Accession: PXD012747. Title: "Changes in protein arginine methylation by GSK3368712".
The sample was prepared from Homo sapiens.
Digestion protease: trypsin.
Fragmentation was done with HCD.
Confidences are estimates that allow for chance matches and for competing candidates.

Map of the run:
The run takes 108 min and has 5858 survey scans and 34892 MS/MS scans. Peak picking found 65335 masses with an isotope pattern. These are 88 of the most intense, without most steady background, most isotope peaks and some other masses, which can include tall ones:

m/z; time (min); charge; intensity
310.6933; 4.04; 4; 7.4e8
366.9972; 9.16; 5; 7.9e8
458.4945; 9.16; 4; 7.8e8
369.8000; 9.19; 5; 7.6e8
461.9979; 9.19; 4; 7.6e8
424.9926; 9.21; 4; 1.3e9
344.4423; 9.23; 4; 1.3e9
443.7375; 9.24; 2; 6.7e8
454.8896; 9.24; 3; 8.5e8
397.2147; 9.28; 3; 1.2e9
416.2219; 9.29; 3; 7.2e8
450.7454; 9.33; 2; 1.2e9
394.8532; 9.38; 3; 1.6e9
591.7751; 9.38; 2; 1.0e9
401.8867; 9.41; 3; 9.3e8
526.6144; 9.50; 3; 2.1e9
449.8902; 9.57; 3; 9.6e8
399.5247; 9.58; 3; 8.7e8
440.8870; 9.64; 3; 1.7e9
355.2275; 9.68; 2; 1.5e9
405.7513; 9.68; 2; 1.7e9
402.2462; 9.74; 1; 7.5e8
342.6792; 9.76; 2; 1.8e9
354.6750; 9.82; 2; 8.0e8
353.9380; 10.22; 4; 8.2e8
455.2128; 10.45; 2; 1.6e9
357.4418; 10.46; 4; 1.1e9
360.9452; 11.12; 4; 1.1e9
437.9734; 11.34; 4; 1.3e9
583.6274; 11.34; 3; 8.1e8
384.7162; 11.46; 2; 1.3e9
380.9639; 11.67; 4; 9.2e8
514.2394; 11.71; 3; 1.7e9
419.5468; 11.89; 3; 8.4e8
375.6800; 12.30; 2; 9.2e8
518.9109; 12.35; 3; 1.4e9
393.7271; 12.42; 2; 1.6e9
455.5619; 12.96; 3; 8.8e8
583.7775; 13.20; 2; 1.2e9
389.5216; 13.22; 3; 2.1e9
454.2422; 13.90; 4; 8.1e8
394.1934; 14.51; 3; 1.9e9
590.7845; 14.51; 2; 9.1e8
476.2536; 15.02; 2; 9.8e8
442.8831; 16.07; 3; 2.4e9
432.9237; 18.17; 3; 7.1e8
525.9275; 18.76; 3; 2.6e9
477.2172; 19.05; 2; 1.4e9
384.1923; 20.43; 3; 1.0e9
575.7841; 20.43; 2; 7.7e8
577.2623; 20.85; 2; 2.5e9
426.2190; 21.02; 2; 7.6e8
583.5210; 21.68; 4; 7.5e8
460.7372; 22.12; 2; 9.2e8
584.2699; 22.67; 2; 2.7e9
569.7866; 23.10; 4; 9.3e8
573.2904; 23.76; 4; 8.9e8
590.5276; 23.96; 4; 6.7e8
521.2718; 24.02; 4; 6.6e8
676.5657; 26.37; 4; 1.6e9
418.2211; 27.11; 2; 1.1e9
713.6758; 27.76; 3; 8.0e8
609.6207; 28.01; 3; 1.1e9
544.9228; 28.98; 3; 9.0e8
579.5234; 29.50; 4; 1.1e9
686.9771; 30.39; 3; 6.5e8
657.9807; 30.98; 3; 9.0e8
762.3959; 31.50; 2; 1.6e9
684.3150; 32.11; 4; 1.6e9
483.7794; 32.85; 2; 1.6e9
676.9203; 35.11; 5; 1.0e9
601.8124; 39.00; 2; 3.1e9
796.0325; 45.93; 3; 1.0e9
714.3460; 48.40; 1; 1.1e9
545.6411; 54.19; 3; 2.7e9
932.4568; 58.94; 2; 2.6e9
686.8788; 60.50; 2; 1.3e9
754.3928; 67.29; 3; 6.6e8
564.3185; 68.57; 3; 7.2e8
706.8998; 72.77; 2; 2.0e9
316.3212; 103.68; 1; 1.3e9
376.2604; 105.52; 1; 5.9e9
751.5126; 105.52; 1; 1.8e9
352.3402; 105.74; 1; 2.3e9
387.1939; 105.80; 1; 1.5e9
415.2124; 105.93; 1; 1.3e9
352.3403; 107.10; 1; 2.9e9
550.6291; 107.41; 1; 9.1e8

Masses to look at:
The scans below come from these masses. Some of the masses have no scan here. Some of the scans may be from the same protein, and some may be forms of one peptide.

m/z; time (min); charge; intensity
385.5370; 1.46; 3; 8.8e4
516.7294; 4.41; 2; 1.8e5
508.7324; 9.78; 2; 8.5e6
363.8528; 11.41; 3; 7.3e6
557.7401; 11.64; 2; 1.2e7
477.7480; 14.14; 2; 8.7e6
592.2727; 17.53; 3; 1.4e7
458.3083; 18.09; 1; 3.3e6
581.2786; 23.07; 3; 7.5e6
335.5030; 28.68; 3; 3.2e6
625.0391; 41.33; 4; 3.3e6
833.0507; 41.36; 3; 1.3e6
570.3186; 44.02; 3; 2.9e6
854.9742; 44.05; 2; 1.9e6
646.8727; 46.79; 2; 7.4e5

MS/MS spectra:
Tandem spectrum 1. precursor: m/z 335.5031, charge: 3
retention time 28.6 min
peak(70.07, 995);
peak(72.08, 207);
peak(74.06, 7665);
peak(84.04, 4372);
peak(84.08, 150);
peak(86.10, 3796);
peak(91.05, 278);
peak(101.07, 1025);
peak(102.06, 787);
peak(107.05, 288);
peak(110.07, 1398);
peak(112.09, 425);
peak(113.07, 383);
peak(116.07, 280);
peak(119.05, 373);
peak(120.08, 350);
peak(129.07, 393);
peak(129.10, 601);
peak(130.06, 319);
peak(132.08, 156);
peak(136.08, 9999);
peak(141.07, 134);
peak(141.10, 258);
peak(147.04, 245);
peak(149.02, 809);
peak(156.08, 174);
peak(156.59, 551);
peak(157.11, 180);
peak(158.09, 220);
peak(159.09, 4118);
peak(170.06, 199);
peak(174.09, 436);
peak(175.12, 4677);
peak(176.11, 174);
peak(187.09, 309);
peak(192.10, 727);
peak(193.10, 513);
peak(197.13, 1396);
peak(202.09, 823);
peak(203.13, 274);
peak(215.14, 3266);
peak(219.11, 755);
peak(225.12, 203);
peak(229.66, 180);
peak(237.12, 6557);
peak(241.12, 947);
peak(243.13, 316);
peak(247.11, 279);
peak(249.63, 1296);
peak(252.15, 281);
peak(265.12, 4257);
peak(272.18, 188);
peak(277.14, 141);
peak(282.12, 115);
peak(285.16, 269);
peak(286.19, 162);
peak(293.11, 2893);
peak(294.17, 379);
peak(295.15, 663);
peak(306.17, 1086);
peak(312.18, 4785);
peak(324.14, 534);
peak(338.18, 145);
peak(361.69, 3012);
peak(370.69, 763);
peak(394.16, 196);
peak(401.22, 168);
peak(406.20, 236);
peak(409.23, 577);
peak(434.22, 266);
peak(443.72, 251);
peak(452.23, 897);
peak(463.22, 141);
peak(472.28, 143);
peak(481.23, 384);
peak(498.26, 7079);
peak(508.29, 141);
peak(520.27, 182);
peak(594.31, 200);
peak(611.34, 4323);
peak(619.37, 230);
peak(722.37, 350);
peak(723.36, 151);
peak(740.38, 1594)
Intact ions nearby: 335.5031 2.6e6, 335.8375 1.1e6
Labelled peaks:
| m/z | ion |
|---|---|
| 74.06 | a(1) |
| 84.04 | imm E-H2O |
| 86.10 | imm L/I |
| 102.06 | imm E |
| 110.07 | imm H |
| 112.09 | imm R-NH3 |
| 136.08 | imm Y |
| 156.59 | y(2) 2+ |
| 157.11 | y(1)-H2O |
| 158.09 | y(1)-NH3 |
| 159.09 | imm W |
| 175.12 | y(1) |
| 215.14 | EI-CO internal |
| 225.12 | EI-H2O internal |
| 237.12 | a(2) |
| 241.12 | y(3)-NH3 2+ |
| 243.13 | EI internal |
| 247.11 | b(2)-H2O |
| 249.63 | y(3) 2+ |
| 265.12 | b(2) |
| 293.11 | YE internal |
| 294.17 | y(2)-H2O |
| 295.15 | y(2)-NH3 |
| 306.17 | y(4) 2+ |
| 312.18 | y(2) |
| 324.14 | WH internal |
| 361.69 | y(5)-H2O 2+ |
| 370.69 | y(5) 2+ |
| 394.16 | b(3) |
| 406.20 | YEI internal |
| 443.72 | y(6)-NH3 2+ |
| 452.23 | y(6) 2+ |
| 481.23 | y(3)-NH3 |
| 498.26 | y(3) |
| 594.31 | y(4)-NH3 |
| 611.34 | y(4) |
| 722.37 | y(5)-H2O |
| 723.36 | y(5)-NH3 |
| 740.38 | y(5) |
Proposed sequence: TYEIWHR
Posterior probability: 99%
Source protein: Chromodomain-helicase-DNA-binding protein 4 (CHD4, Q14839)

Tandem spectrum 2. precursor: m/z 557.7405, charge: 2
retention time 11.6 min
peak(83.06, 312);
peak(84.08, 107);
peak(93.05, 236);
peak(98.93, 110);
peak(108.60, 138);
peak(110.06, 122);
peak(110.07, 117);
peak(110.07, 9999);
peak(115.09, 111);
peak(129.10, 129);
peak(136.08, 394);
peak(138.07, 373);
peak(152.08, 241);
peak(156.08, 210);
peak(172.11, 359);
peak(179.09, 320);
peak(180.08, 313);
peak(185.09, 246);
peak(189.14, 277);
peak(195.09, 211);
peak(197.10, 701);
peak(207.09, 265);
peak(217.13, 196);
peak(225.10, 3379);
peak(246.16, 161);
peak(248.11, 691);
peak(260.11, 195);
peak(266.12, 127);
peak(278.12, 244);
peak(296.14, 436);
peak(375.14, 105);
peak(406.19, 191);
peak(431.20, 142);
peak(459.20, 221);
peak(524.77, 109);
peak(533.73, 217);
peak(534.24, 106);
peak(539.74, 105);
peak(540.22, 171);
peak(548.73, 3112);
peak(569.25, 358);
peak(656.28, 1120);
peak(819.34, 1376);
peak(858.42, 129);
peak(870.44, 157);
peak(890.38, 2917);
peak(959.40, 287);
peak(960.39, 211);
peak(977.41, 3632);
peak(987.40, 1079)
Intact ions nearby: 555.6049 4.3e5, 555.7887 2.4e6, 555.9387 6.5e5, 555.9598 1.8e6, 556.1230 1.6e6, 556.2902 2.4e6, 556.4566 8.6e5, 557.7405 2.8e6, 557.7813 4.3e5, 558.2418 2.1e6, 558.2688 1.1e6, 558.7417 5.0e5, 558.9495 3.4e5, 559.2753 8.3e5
Labelled peaks:
| m/z | ion |
|---|---|
| 110.07 | imm H |
| 136.08 | imm Y |
| 172.11 | y(1)-NH3 |
| 189.14 | y(1) |
| 197.10 | a(2) |
| 207.09 | b(2)-H2O |
| 225.10 | b(2) |
| 246.16 | y(2) |
| 278.12 | b(3)-H2O |
| 296.14 | b(3) |
| 406.19 | y(3) |
| 431.20 | a(4) |
| 459.20 | b(4) |
| 548.73 | precursor-H2O 2+ |
| 569.25 | y(4) |
| 656.28 | y(5) |
| 819.34 | y(6) |
| 890.38 | y(7) |
| 959.40 | y(8)-H2O |
| 960.39 | y(8)-NH3 |
| 977.41 | y(8) |
Proposed sequence: HSAYSYC(cam)GR(me)
Posterior probability: 99%
Source protein: KN motif and ankyrin repeat domain-containing protein 2 (KANK2, Q63ZY3)

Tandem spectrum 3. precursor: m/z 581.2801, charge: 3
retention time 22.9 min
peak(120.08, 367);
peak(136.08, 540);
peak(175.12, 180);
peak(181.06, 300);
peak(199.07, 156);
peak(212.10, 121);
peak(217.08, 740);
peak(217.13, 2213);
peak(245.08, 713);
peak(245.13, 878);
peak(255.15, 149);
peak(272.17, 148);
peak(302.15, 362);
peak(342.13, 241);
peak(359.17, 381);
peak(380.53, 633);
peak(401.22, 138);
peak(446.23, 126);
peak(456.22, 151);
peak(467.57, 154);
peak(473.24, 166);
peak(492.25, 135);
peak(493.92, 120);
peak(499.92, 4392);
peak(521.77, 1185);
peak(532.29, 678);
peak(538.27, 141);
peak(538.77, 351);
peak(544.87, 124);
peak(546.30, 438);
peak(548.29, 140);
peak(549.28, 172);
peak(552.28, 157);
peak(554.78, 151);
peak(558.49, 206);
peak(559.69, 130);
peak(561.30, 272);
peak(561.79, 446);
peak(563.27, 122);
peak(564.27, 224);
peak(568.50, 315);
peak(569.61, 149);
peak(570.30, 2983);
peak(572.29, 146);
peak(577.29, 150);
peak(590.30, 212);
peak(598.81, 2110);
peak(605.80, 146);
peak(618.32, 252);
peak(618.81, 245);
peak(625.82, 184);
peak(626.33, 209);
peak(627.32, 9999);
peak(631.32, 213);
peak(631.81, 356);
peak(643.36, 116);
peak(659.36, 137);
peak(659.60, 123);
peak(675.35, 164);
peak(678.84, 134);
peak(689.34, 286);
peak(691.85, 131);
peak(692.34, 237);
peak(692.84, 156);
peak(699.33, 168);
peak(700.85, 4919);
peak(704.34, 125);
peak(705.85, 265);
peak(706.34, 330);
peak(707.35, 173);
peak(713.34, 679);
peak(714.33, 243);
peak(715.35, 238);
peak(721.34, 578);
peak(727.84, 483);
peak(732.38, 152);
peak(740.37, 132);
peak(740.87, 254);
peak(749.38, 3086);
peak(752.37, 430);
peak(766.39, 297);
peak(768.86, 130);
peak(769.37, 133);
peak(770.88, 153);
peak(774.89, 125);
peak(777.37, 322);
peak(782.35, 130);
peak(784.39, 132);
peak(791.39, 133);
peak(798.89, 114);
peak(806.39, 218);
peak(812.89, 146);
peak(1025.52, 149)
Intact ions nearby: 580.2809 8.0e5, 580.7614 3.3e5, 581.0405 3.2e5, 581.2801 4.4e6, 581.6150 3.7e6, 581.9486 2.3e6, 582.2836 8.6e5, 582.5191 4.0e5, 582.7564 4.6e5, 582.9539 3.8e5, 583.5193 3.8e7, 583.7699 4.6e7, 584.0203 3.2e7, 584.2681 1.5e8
Labelled peaks:
| m/z | ion |
|---|---|
| 120.08 | imm F |
| 175.12 | y(1) |
| 212.10 | GGP internal |
| 217.08 | a(2) |
| 217.13 | PF-CO internal |
| 245.08 | b(2) |
| 245.13 | PF internal |
| 302.15 | PFG internal |
| 342.13 | b(3) |
| 359.17 | PFGG internal |
| 401.22 | y(8) 2+ |
| 456.22 | PFGGP internal |
| 467.57 | y(15) 3+ |
| 473.24 | y(10) 2+ |
| 499.92 | y(16) 3+ |
| 521.77 | y(11) 2+ |
| 561.30 | y(12)-H2O 2+ |
| 561.79 | y(12)-NH3 2+ |
| 570.30 | y(12) 2+ |
| 590.30 | y(13)-NH3 2+ |
| 598.81 | y(13) 2+ |
| 618.32 | y(14)-H2O 2+ |
| 618.81 | y(14)-NH3 2+ |
| 627.32 | y(14) 2+ |
| 643.36 | y(6) |
| 691.85 | y(15)-H2O 2+ |
| 692.34 | y(15)-NH3 2+ |
| 700.85 | y(15) 2+ |
| 740.37 | y(16)-H2O 2+ |
| 740.87 | y(16)-NH3 2+ |
| 749.38 | y(16) 2+ |
| 1025.52 | y(11)-NH3 |
Proposed sequence: DEPFGGPPGSGTPSR(me)GGR
Posterior probability: 98%
Source protein: pre-mRNA 3' end processing protein WDR33 (WDR33, Q9C0J8)

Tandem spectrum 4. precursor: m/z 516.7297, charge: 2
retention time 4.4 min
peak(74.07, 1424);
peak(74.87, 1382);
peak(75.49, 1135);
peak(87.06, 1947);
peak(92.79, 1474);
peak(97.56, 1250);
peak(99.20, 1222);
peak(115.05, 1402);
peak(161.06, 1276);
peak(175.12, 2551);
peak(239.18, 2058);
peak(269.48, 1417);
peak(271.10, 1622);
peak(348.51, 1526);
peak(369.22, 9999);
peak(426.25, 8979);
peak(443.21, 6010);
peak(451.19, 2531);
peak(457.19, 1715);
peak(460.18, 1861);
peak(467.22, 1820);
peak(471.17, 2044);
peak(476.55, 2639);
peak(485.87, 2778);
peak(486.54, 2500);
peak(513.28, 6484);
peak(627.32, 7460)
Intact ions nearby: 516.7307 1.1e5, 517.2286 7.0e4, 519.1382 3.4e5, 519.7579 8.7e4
Labelled peaks:
| m/z | ion |
|---|---|
| 87.06 | imm N |
| 175.12 | y(1) |
| 369.22 | y(3) |
| 426.25 | y(4) |
| 513.28 | y(5) |
| 627.32 | y(6) |
Proposed sequence: GSNM(ox)NSGPPR
Posterior probability: 99%
Source protein: pre-mRNA 3' end processing protein WDR33 (WDR33, Q9C0J8)

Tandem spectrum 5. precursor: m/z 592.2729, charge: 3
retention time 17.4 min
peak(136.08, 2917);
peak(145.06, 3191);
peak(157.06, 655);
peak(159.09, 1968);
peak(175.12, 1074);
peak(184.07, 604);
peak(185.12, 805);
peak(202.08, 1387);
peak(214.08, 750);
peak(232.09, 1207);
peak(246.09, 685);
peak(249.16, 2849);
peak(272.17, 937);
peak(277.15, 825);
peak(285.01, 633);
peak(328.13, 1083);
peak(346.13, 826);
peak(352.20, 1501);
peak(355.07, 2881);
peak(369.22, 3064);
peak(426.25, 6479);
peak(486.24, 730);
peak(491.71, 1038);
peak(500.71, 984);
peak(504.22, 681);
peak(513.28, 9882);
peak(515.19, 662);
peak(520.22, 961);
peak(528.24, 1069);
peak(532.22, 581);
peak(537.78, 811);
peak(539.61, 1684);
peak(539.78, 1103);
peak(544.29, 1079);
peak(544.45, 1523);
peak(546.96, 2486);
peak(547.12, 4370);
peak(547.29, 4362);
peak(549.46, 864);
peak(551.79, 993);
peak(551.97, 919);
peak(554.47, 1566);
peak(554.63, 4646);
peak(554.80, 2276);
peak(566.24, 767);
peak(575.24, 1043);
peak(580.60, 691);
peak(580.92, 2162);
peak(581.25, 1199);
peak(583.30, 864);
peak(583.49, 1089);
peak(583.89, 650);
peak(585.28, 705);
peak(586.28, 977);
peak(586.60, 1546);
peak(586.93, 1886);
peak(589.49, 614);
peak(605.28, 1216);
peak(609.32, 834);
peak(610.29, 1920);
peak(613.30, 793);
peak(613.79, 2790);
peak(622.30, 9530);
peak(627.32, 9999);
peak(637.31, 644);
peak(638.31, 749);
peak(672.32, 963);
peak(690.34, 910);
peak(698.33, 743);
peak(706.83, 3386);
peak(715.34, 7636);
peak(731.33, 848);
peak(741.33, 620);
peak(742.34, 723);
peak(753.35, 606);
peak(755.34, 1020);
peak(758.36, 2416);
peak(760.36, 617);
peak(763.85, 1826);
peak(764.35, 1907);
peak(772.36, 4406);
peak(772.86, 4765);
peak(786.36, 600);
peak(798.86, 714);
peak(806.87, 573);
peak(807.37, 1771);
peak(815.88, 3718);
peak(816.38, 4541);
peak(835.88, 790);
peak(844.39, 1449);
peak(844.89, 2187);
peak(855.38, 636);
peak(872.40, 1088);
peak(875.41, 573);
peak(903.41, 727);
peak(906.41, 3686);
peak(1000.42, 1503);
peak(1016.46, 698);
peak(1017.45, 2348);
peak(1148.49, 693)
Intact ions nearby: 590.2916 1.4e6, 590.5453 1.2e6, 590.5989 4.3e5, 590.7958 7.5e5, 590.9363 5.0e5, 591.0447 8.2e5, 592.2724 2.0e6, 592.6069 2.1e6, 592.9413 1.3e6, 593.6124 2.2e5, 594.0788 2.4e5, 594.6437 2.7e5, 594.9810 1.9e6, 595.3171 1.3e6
Relative to scan 4, this peptide measures about 742.35 Da heavier. The peaks in common include scan 4's y(1), y(3), y(4), y(5) and y(6).
Labelled peaks:
| m/z | ion |
|---|---|
| 145.06 | b(2) |
| 159.09 | imm W |
| 175.12 | y(1) |
| 184.07 | SN-H2O internal |
| 185.12 | y(3) 2+ |
| 202.08 | SN internal |
| 214.08 | b(3)-H2O |
| 232.09 | b(3) |
| 246.09 | NM internal |
| 272.17 | y(2) |
| 328.13 | b(4)-H2O |
| 346.13 | b(4) |
| 352.20 | y(3)-NH3 |
| 369.22 | y(3) |
| 426.25 | y(4) |
| 500.71 | b(10)-NH3 2+ |
| 504.22 | a(5) |
| 513.28 | y(5) |
| 515.19 | b(5)-NH3 |
| 532.22 | b(5) |
| 566.24 | b(11)-NH3 2+ |
| 585.28 | y(11)-NH3 2+ |
| 586.28 | precursor-H2O 3+ |
| 586.60 | precursor-NH3 3+ |
| 586.93 | precursor-NH3 3+ M+1 |
| 610.29 | y(6)-NH3 |
| 613.30 | y(12)-H2O 2+ |
| 613.79 | y(12)-NH3 2+ |
| 622.30 | y(12) 2+ |
| 627.32 | y(6) |
| 706.83 | y(13)-NH3 2+ |
| 715.34 | y(13) 2+ |
| 758.36 | y(7) |
| 763.85 | y(14)-NH3 2+ |
| 764.35 | y(14)-NH3 2+ M+1 |
| 772.36 | y(14) 2+ |
| 772.86 | y(14) 2+ M+1 |
| 806.87 | y(15)-H2O 2+ |
| 807.37 | y(15)-NH3 2+ |
| 815.88 | y(15) 2+ |
| 816.38 | b(8) |
| 835.88 | y(16)-NH3 2+ |
| 844.39 | y(16) 2+ |
| 844.89 | y(16) 2+ M+1 |
| 855.38 | y(8)-NH3 |
| 872.40 | y(8) |
| 875.41 | a(9) |
| 903.41 | b(9) |
| 1000.42 | b(10)-NH3 |
| 1016.46 | y(10) |
| 1017.45 | b(10) |
| 1148.49 | b(11) |
Proposed sequence: SGSNWGR(me)GSNMNSGPPR
Posterior probability: 99%
Source protein: pre-mRNA 3' end processing protein WDR33 (WDR33, Q9C0J8)

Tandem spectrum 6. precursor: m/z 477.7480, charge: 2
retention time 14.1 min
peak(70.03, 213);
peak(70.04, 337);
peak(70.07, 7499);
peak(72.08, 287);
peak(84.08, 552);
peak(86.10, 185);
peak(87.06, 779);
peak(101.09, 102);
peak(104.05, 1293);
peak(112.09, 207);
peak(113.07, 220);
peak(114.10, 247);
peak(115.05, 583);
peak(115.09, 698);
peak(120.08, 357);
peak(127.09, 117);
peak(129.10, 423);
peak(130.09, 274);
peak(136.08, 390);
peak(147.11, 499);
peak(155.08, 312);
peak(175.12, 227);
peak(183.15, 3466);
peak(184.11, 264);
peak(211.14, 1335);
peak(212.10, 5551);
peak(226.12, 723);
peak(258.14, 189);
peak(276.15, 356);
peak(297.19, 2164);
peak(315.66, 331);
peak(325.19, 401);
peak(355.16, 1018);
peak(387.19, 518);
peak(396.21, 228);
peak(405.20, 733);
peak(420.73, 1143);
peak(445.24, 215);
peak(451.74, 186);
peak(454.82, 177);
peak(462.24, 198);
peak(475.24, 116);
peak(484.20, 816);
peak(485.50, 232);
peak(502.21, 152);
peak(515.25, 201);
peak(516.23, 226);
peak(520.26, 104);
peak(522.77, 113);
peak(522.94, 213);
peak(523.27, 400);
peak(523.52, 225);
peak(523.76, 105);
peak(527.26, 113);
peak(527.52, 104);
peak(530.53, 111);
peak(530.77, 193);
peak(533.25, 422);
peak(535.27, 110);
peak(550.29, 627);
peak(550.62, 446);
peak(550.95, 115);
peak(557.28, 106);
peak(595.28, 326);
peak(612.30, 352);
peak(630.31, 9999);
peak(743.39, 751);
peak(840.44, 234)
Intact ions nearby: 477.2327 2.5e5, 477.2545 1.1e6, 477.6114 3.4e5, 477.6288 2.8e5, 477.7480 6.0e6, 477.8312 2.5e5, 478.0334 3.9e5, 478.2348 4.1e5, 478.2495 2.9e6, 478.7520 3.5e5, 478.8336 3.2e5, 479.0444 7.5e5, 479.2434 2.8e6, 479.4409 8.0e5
Labelled peaks:
| m/z | ion |
|---|---|
| 70.07 | imm P |
| 84.08 | imm K-NH3 |
| 86.10 | imm L/I |
| 87.06 | a(2) |
| 115.05 | b(2) |
| 127.09 | GP-CO internal |
| 129.10 | y(1)-H2O |
| 130.09 | y(1)-NH3 |
| 147.11 | y(1) |
| 155.08 | GP internal |
| 183.15 | PL-CO internal |
| 184.11 | a(3) |
| 211.14 | PL internal |
| 212.10 | b(3) |
| 226.12 | PQ internal |
| 258.14 | y(2)-H2O |
| 276.15 | y(2) |
| 297.19 | a(4) |
| 315.66 | y(5) 2+ |
| 325.19 | b(4) |
| 355.16 | PQE internal |
| 387.19 | y(3)-H2O |
| 405.20 | y(3) |
| 420.73 | y(7) 2+ |
| 484.20 | PQEE internal |
| 515.25 | y(4)-H2O |
| 516.23 | y(4)-NH3 |
| 533.25 | y(4) |
| 612.30 | y(5)-H2O |
| 630.31 | y(5) |
| 743.39 | y(6) |
| 840.44 | y(7) |
Proposed sequence: GGPLPQEEK
Posterior probability: 99%
Source protein: pre-mRNA 3' end processing protein WDR33 (WDR33, Q9C0J8)

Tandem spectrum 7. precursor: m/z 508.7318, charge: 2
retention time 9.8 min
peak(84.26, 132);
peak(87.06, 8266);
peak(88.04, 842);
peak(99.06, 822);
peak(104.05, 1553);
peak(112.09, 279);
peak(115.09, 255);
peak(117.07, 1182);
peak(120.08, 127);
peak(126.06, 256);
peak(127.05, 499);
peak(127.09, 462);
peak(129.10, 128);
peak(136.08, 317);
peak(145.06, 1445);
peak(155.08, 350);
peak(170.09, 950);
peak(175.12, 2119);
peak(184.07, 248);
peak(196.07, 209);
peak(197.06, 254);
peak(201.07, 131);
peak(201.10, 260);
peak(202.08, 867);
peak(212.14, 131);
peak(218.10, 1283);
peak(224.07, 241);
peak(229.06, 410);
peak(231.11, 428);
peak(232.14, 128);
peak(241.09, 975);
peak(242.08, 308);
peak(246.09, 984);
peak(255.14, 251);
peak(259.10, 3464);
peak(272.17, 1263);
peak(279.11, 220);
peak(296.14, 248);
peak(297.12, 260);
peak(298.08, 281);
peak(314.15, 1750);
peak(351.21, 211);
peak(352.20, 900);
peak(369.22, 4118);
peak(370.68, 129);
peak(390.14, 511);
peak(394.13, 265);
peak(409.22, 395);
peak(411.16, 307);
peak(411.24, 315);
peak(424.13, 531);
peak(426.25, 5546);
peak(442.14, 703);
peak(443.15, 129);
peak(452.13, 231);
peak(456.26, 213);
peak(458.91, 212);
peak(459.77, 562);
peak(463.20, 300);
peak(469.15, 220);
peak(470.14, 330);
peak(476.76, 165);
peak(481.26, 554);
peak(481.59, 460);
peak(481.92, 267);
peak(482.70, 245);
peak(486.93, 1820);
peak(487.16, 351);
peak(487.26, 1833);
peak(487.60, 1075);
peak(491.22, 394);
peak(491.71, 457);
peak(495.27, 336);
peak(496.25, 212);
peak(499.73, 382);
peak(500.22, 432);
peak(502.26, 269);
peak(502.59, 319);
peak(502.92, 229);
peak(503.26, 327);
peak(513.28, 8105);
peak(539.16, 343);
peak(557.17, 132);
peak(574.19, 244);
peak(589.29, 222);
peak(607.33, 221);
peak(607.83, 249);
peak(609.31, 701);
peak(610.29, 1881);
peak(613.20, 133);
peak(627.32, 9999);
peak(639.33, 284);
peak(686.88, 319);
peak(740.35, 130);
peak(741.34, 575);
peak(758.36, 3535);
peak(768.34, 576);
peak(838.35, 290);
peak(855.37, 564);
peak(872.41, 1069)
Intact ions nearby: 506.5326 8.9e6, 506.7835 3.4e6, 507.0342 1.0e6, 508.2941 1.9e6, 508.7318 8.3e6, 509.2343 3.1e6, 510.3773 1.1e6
Relative to scan 4, the neutral mass is about 16.00 Da lighter. The peaks in common include scan 4's y(1), y(3), y(4), y(5) and y(6).
Labelled peaks:
| m/z | ion |
|---|---|
| 87.06 | imm N |
| 104.05 | imm M |
| 112.09 | imm R-NH3 |
| 117.07 | a(2) |
| 127.05 | b(2)-H2O |
| 127.09 | GP-CO internal |
| 145.06 | b(2) |
| 155.08 | GP internal |
| 175.12 | y(1) |
| 184.07 | SN-H2O internal |
| 202.08 | SN internal |
| 218.10 | NM-CO internal |
| 231.11 | a(3) |
| 241.09 | b(3)-H2O |
| 242.08 | b(3)-NH3 |
| 246.09 | NM internal |
| 255.14 | y(2)-NH3 |
| 259.10 | b(3) |
| 272.17 | y(2) |
| 351.21 | y(3)-H2O |
| 352.20 | y(3)-NH3 |
| 369.22 | y(3) |
| 370.68 | y(7)-H2O 2+ |
| 390.14 | b(4) |
| 409.22 | y(4)-NH3 |
| 426.25 | y(4) |
| 487.16 | b(5)-NH3 |
| 495.27 | y(5)-H2O |
| 496.25 | y(5)-NH3 |
| 499.73 | precursor-H2O 2+ |
| 500.22 | precursor-NH3 2+ |
| 513.28 | y(5) |
| 574.19 | b(6)-NH3 |
| 609.31 | y(6)-H2O |
| 610.29 | y(6)-NH3 |
| 627.32 | y(6) |
| 740.35 | y(7)-H2O |
| 741.34 | y(7)-NH3 |
| 758.36 | y(7) |
| 855.37 | y(8)-NH3 |
| 872.41 | y(8) |
Proposed sequence: GSNMNSGPPR
Posterior probability: 99%
Source protein: pre-mRNA 3' end processing protein WDR33 (WDR33, Q9C0J8)

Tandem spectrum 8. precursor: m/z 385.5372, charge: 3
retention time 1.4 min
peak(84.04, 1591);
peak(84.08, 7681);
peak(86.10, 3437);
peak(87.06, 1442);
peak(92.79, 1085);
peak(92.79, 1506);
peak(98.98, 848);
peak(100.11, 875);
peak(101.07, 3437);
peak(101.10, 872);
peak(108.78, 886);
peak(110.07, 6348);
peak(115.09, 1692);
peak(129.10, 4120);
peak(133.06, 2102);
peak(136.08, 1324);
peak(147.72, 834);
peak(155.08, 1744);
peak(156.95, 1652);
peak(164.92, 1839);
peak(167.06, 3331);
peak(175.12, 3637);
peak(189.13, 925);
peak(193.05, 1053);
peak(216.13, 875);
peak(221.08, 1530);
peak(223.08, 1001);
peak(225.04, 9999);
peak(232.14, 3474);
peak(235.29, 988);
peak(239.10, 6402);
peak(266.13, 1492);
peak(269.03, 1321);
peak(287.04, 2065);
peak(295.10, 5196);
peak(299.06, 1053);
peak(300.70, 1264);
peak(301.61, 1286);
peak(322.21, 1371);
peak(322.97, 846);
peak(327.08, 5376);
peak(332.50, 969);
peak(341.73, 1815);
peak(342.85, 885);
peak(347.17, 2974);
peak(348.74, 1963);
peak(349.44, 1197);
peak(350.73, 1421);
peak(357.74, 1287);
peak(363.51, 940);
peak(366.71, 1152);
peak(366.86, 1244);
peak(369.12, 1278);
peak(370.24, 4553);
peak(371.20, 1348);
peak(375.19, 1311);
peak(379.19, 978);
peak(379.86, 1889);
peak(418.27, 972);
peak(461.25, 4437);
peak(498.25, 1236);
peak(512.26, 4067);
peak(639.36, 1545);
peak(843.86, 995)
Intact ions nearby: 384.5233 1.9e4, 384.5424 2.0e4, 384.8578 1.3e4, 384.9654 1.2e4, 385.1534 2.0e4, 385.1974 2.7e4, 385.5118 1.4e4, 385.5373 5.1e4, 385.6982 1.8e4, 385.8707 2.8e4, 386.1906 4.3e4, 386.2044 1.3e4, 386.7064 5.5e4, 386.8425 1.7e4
Labelled peaks: none
Proposed sequence: none found

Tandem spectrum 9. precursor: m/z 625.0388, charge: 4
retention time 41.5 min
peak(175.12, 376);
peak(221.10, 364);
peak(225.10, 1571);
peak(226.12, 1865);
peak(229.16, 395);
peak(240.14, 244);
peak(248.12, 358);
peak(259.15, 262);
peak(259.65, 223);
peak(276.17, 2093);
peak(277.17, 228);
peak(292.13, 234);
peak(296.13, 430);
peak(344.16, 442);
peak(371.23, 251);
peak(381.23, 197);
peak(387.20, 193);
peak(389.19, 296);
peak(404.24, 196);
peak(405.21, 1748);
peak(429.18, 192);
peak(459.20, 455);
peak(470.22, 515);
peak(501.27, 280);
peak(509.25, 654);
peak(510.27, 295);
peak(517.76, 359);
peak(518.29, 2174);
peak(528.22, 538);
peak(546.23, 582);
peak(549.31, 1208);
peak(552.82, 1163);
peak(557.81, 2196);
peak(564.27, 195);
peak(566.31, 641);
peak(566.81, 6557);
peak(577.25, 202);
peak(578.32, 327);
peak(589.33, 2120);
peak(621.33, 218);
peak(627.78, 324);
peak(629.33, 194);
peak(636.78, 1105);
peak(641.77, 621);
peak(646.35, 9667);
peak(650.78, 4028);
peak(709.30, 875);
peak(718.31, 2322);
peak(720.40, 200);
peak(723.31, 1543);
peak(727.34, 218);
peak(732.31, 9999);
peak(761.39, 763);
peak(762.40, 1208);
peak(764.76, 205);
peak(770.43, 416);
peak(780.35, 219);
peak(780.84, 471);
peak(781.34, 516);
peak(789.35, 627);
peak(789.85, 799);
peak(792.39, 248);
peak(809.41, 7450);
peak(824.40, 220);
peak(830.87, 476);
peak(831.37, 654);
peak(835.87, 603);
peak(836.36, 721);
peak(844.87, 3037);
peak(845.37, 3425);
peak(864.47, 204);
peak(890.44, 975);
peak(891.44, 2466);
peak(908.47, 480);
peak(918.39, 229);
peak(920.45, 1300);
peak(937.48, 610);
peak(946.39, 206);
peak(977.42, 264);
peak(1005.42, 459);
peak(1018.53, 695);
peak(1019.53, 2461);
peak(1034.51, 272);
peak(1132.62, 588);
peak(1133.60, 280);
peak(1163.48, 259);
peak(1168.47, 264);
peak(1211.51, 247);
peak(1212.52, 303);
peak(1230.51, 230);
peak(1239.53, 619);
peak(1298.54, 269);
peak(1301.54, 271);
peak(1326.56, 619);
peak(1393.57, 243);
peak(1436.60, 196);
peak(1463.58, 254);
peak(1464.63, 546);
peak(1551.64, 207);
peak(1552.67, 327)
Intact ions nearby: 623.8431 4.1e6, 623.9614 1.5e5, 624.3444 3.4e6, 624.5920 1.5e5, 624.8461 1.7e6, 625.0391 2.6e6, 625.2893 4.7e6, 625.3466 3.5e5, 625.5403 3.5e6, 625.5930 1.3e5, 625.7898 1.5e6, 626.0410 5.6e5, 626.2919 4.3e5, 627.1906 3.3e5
Labelled peaks:
| m/z | ion |
|---|---|
| 221.10 | b(4)-H2O 2+ |
| 276.17 | y(2) |
| 296.13 | b(3) |
| 405.21 | y(3) |
| 459.20 | b(4) |
| 501.27 | y(4)-NH3 |
| 509.25 | y(9)-NH3 2+ |
| 517.76 | y(9) 2+ |
| 518.29 | y(4) |
| 528.22 | b(5)-H2O |
| 546.23 | b(5) |
| 577.25 | b(10) 2+ |
| 589.33 | y(5) |
| 629.33 | y(6)-NH3 |
| 641.77 | b(11)-H2O 2+ |
| 646.35 | y(6) |
| 650.78 | b(11) 2+ |
| 723.31 | b(12)-H2O 2+ |
| 732.31 | b(12) 2+ |
| 780.84 | b(13) 2+ |
| 781.34 | b(13) 2+ M+1 |
| 792.39 | y(7)-NH3 |
| 809.41 | y(7) |
| 835.87 | b(14)-H2O 2+ |
| 836.36 | b(14)-NH3 2+ |
| 844.87 | b(14) 2+ |
| 845.37 | b(14) 2+ M+1 |
| 920.45 | y(8)-NH3 |
| 937.48 | y(8) |
| 946.39 | b(16)-NH3 2+ |
Proposed sequence: HSAYSYC(cam)GR(me)GFYPQYGALETR
Posterior probability: 99%
Source protein: KN motif and ankyrin repeat domain-containing protein 2 (KANK2, Q63ZY3)

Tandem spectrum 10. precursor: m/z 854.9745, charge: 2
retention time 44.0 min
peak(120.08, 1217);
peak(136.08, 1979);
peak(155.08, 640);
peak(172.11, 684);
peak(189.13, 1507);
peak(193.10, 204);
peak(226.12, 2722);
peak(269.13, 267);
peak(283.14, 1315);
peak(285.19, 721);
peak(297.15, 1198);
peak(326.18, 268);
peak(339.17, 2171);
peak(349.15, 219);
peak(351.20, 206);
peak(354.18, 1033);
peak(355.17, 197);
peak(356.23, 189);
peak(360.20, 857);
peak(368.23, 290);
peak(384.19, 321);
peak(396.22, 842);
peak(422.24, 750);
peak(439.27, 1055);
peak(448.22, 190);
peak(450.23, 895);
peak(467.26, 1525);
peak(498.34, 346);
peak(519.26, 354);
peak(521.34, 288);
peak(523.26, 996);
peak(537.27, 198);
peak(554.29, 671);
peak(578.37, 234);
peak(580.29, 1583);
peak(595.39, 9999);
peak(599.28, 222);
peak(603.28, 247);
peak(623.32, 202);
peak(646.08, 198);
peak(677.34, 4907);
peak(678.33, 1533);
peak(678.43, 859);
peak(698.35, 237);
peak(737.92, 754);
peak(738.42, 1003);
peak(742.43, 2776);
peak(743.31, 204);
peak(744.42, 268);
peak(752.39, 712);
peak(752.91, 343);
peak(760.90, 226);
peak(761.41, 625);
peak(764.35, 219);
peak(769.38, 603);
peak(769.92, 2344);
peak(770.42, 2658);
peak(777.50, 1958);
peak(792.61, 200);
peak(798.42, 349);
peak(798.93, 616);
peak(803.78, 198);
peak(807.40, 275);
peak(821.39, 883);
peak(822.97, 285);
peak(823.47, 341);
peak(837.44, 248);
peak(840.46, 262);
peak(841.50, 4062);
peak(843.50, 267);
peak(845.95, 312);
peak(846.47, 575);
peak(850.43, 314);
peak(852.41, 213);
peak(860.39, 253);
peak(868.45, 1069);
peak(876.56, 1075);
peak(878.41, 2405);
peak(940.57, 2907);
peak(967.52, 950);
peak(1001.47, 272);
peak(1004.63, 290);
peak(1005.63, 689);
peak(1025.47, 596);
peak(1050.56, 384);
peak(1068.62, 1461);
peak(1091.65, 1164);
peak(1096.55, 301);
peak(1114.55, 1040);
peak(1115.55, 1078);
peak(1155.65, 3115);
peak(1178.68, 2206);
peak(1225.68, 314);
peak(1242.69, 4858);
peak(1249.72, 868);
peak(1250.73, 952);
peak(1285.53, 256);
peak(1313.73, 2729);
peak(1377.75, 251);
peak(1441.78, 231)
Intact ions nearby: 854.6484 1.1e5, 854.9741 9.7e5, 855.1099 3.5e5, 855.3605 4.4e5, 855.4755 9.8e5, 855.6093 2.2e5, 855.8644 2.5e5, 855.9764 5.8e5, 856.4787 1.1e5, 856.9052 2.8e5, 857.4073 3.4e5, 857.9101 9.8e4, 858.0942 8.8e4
Labelled peaks:
| m/z | ion |
|---|---|
| 155.08 | GP internal |
| 172.11 | y(1)-NH3 |
| 189.13 | y(1) |
| 226.12 | PQ internal |
| 283.14 | GPQ internal |
| 297.15 | PQA internal |
| 354.18 | GPQA internal |
| 368.23 | a(4) |
| 384.19 | PQAS internal |
| 396.22 | b(4) |
| 439.27 | a(5) |
| 450.23 | b(5)-NH3 |
| 467.26 | b(5) |
| 498.34 | y(4) |
| 554.29 | b(6) |
| 578.37 | y(5)-NH3 |
| 595.39 | y(5) |
| 599.28 | PQASSQ internal |
| 623.32 | b(7)-H2O |
| 678.43 | y(6)-CH4SO |
| 737.92 | y(14)-CH4SO 2+ |
| 738.42 | y(14)-CH4SO 2+ M+1 |
| 742.43 | y(6) |
| 761.41 | y(14)-NH3 2+ |
| 769.38 | b(8) |
| 769.92 | y(14) 2+ |
| 770.42 | y(14) 2+ M+1 |
| 777.50 | y(7)-CH4SO |
| 798.42 | y(15) 2+ |
| 798.93 | y(15) 2+ M+1 |
| 822.97 | precursor-CH4SO 2+ |
| 823.47 | precursor-CH4SO 2+ M+1 |
| 840.46 | a(9) |
| 841.50 | y(7) |
| 846.47 | precursor-NH3 2+ |
| 850.43 | b(9)-H2O |
| 868.45 | b(9) |
| 940.57 | y(8) |
| 967.52 | b(10) |
| 1004.63 | y(9)-CH4SO |
| 1050.56 | b(11)-CH4SO |
| 1068.62 | y(9) |
| 1091.65 | y(10)-CH4SO |
| 1096.55 | b(11)-H2O |
| 1114.55 | b(11) |
| 1115.55 | b(11) M+1 |
| 1155.65 | y(10) |
| 1242.69 | y(11) |
| 1249.72 | y(12)-CH4SO |
| 1250.73 | y(12)-CH4SO M+1 |
| 1313.73 | y(12) |
| 1441.78 | y(13) |
Proposed sequence: LGPQASSQVVM(ox)PPLVR(me)
Posterior probability: 99%
Source protein: Transcriptional repressor p66-alpha (GATAD2A, Q86YP4)

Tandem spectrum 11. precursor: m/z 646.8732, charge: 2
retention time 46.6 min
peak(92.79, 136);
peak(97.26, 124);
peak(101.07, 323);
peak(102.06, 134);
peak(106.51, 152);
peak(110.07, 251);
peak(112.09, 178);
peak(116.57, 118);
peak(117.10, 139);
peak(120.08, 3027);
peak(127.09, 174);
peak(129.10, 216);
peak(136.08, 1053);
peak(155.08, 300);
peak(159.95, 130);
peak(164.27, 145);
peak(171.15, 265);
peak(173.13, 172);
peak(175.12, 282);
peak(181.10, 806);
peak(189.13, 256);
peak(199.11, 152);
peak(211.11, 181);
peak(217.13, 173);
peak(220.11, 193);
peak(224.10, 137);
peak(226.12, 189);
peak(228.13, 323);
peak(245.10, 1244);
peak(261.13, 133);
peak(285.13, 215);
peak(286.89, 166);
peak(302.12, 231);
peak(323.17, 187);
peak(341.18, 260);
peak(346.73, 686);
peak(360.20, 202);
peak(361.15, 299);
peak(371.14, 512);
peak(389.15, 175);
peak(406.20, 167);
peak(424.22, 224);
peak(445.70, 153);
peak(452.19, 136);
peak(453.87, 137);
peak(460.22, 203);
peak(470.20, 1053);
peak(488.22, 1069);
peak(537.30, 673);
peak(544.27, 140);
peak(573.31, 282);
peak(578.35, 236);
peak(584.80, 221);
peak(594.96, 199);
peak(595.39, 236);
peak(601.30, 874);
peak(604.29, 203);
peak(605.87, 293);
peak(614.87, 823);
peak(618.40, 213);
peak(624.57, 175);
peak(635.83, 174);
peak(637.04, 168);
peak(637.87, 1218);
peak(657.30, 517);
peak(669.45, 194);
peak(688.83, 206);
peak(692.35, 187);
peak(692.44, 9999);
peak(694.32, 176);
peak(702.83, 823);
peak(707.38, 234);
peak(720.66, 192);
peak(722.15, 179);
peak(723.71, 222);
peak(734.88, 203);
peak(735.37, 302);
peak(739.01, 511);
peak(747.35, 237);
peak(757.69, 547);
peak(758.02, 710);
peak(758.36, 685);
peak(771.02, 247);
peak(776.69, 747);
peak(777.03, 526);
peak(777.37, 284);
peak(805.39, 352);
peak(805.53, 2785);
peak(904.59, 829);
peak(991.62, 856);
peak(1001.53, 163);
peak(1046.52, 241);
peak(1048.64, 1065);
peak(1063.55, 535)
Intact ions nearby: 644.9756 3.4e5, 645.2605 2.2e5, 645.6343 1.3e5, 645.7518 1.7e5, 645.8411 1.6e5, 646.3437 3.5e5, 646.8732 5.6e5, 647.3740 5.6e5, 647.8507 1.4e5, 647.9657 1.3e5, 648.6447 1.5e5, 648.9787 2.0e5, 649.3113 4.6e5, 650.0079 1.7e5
Labelled peaks:
| m/z | ion |
|---|---|
| 127.09 | PG-CO internal |
| 155.08 | PG internal |
| 181.10 | b(2)-CH4SO |
| 189.13 | y(1) |
| 245.10 | b(2) |
| 302.12 | b(3) |
| 341.18 | PGSV internal |
| 346.73 | y(6) 2+ |
| 361.15 | a(4) |
| 371.14 | b(4)-H2O |
| 389.15 | b(4) |
| 424.22 | b(5)-CH4SO |
| 460.22 | a(5) |
| 470.20 | b(5)-H2O |
| 488.22 | b(5) |
| 537.30 | b(6)-CH4SO |
| 573.31 | a(6) |
| 595.39 | y(5) |
| 601.30 | b(6) |
| 614.87 | precursor-CH4SO 2+ |
| 637.87 | precursor-H2O 2+ |
| 692.44 | y(6) |
| 805.53 | y(7) |
| 904.59 | y(8) |
| 991.62 | y(9) |
| 1048.64 | y(10) |
Proposed sequence: M(ox)PGSVIPPPLVR(me)
Posterior probability: 99%
Source protein: Transcriptional repressor p66-alpha (GATAD2A, Q86YP4)

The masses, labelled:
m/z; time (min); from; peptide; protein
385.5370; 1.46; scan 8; not assigned; -
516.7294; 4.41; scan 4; GSNM(ox)NSGPPR; WDR33
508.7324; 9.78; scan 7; GSNMNSGPPR; WDR33
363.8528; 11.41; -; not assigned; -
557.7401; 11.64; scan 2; HSAYSYC(cam)GR(me); KANK2
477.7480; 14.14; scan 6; GGPLPQEEK; WDR33
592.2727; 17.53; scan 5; SGSNWGR(me)GSNMNSGPPR; WDR33
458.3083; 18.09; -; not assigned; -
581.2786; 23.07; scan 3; DEPFGGPPGSGTPSR(me)GGR; WDR33
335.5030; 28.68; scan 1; TYEIWHR; CHD4
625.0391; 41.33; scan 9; HSAYSYC(cam)GR(me)GFYPQYGALETR; KANK2
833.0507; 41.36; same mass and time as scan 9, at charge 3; HSAYSYC(cam)GR(me)GFYPQYGALETR; KANK2
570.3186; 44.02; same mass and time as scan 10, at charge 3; LGPQASSQVVM(ox)PPLVR(me); GATAD2A
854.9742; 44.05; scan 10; LGPQASSQVVM(ox)PPLVR(me); GATAD2A
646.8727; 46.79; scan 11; M(ox)PGSVIPPPLVR(me); GATAD2A

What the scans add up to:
- Scans 2 and 9: 2 peptides of KN motif and ankyrin repeat domain-containing protein 2 (KANK2, Q63ZY3). These scans cover residues 97-117 of its 851 residues.
- Scans 3, 4, 5, 6 and 7: 4 peptides of pre-mRNA 3' end processing protein WDR33 (WDR33, Q9C0J8). These scans cover residues 1036-1044 and 1291-1325 of its 1336 residues.
- Scans 10 and 11: 2 peptides of Transcriptional repressor p66-alpha (GATAD2A, Q86YP4). These scans cover residues 214-225 and 234-249 of its 633 residues.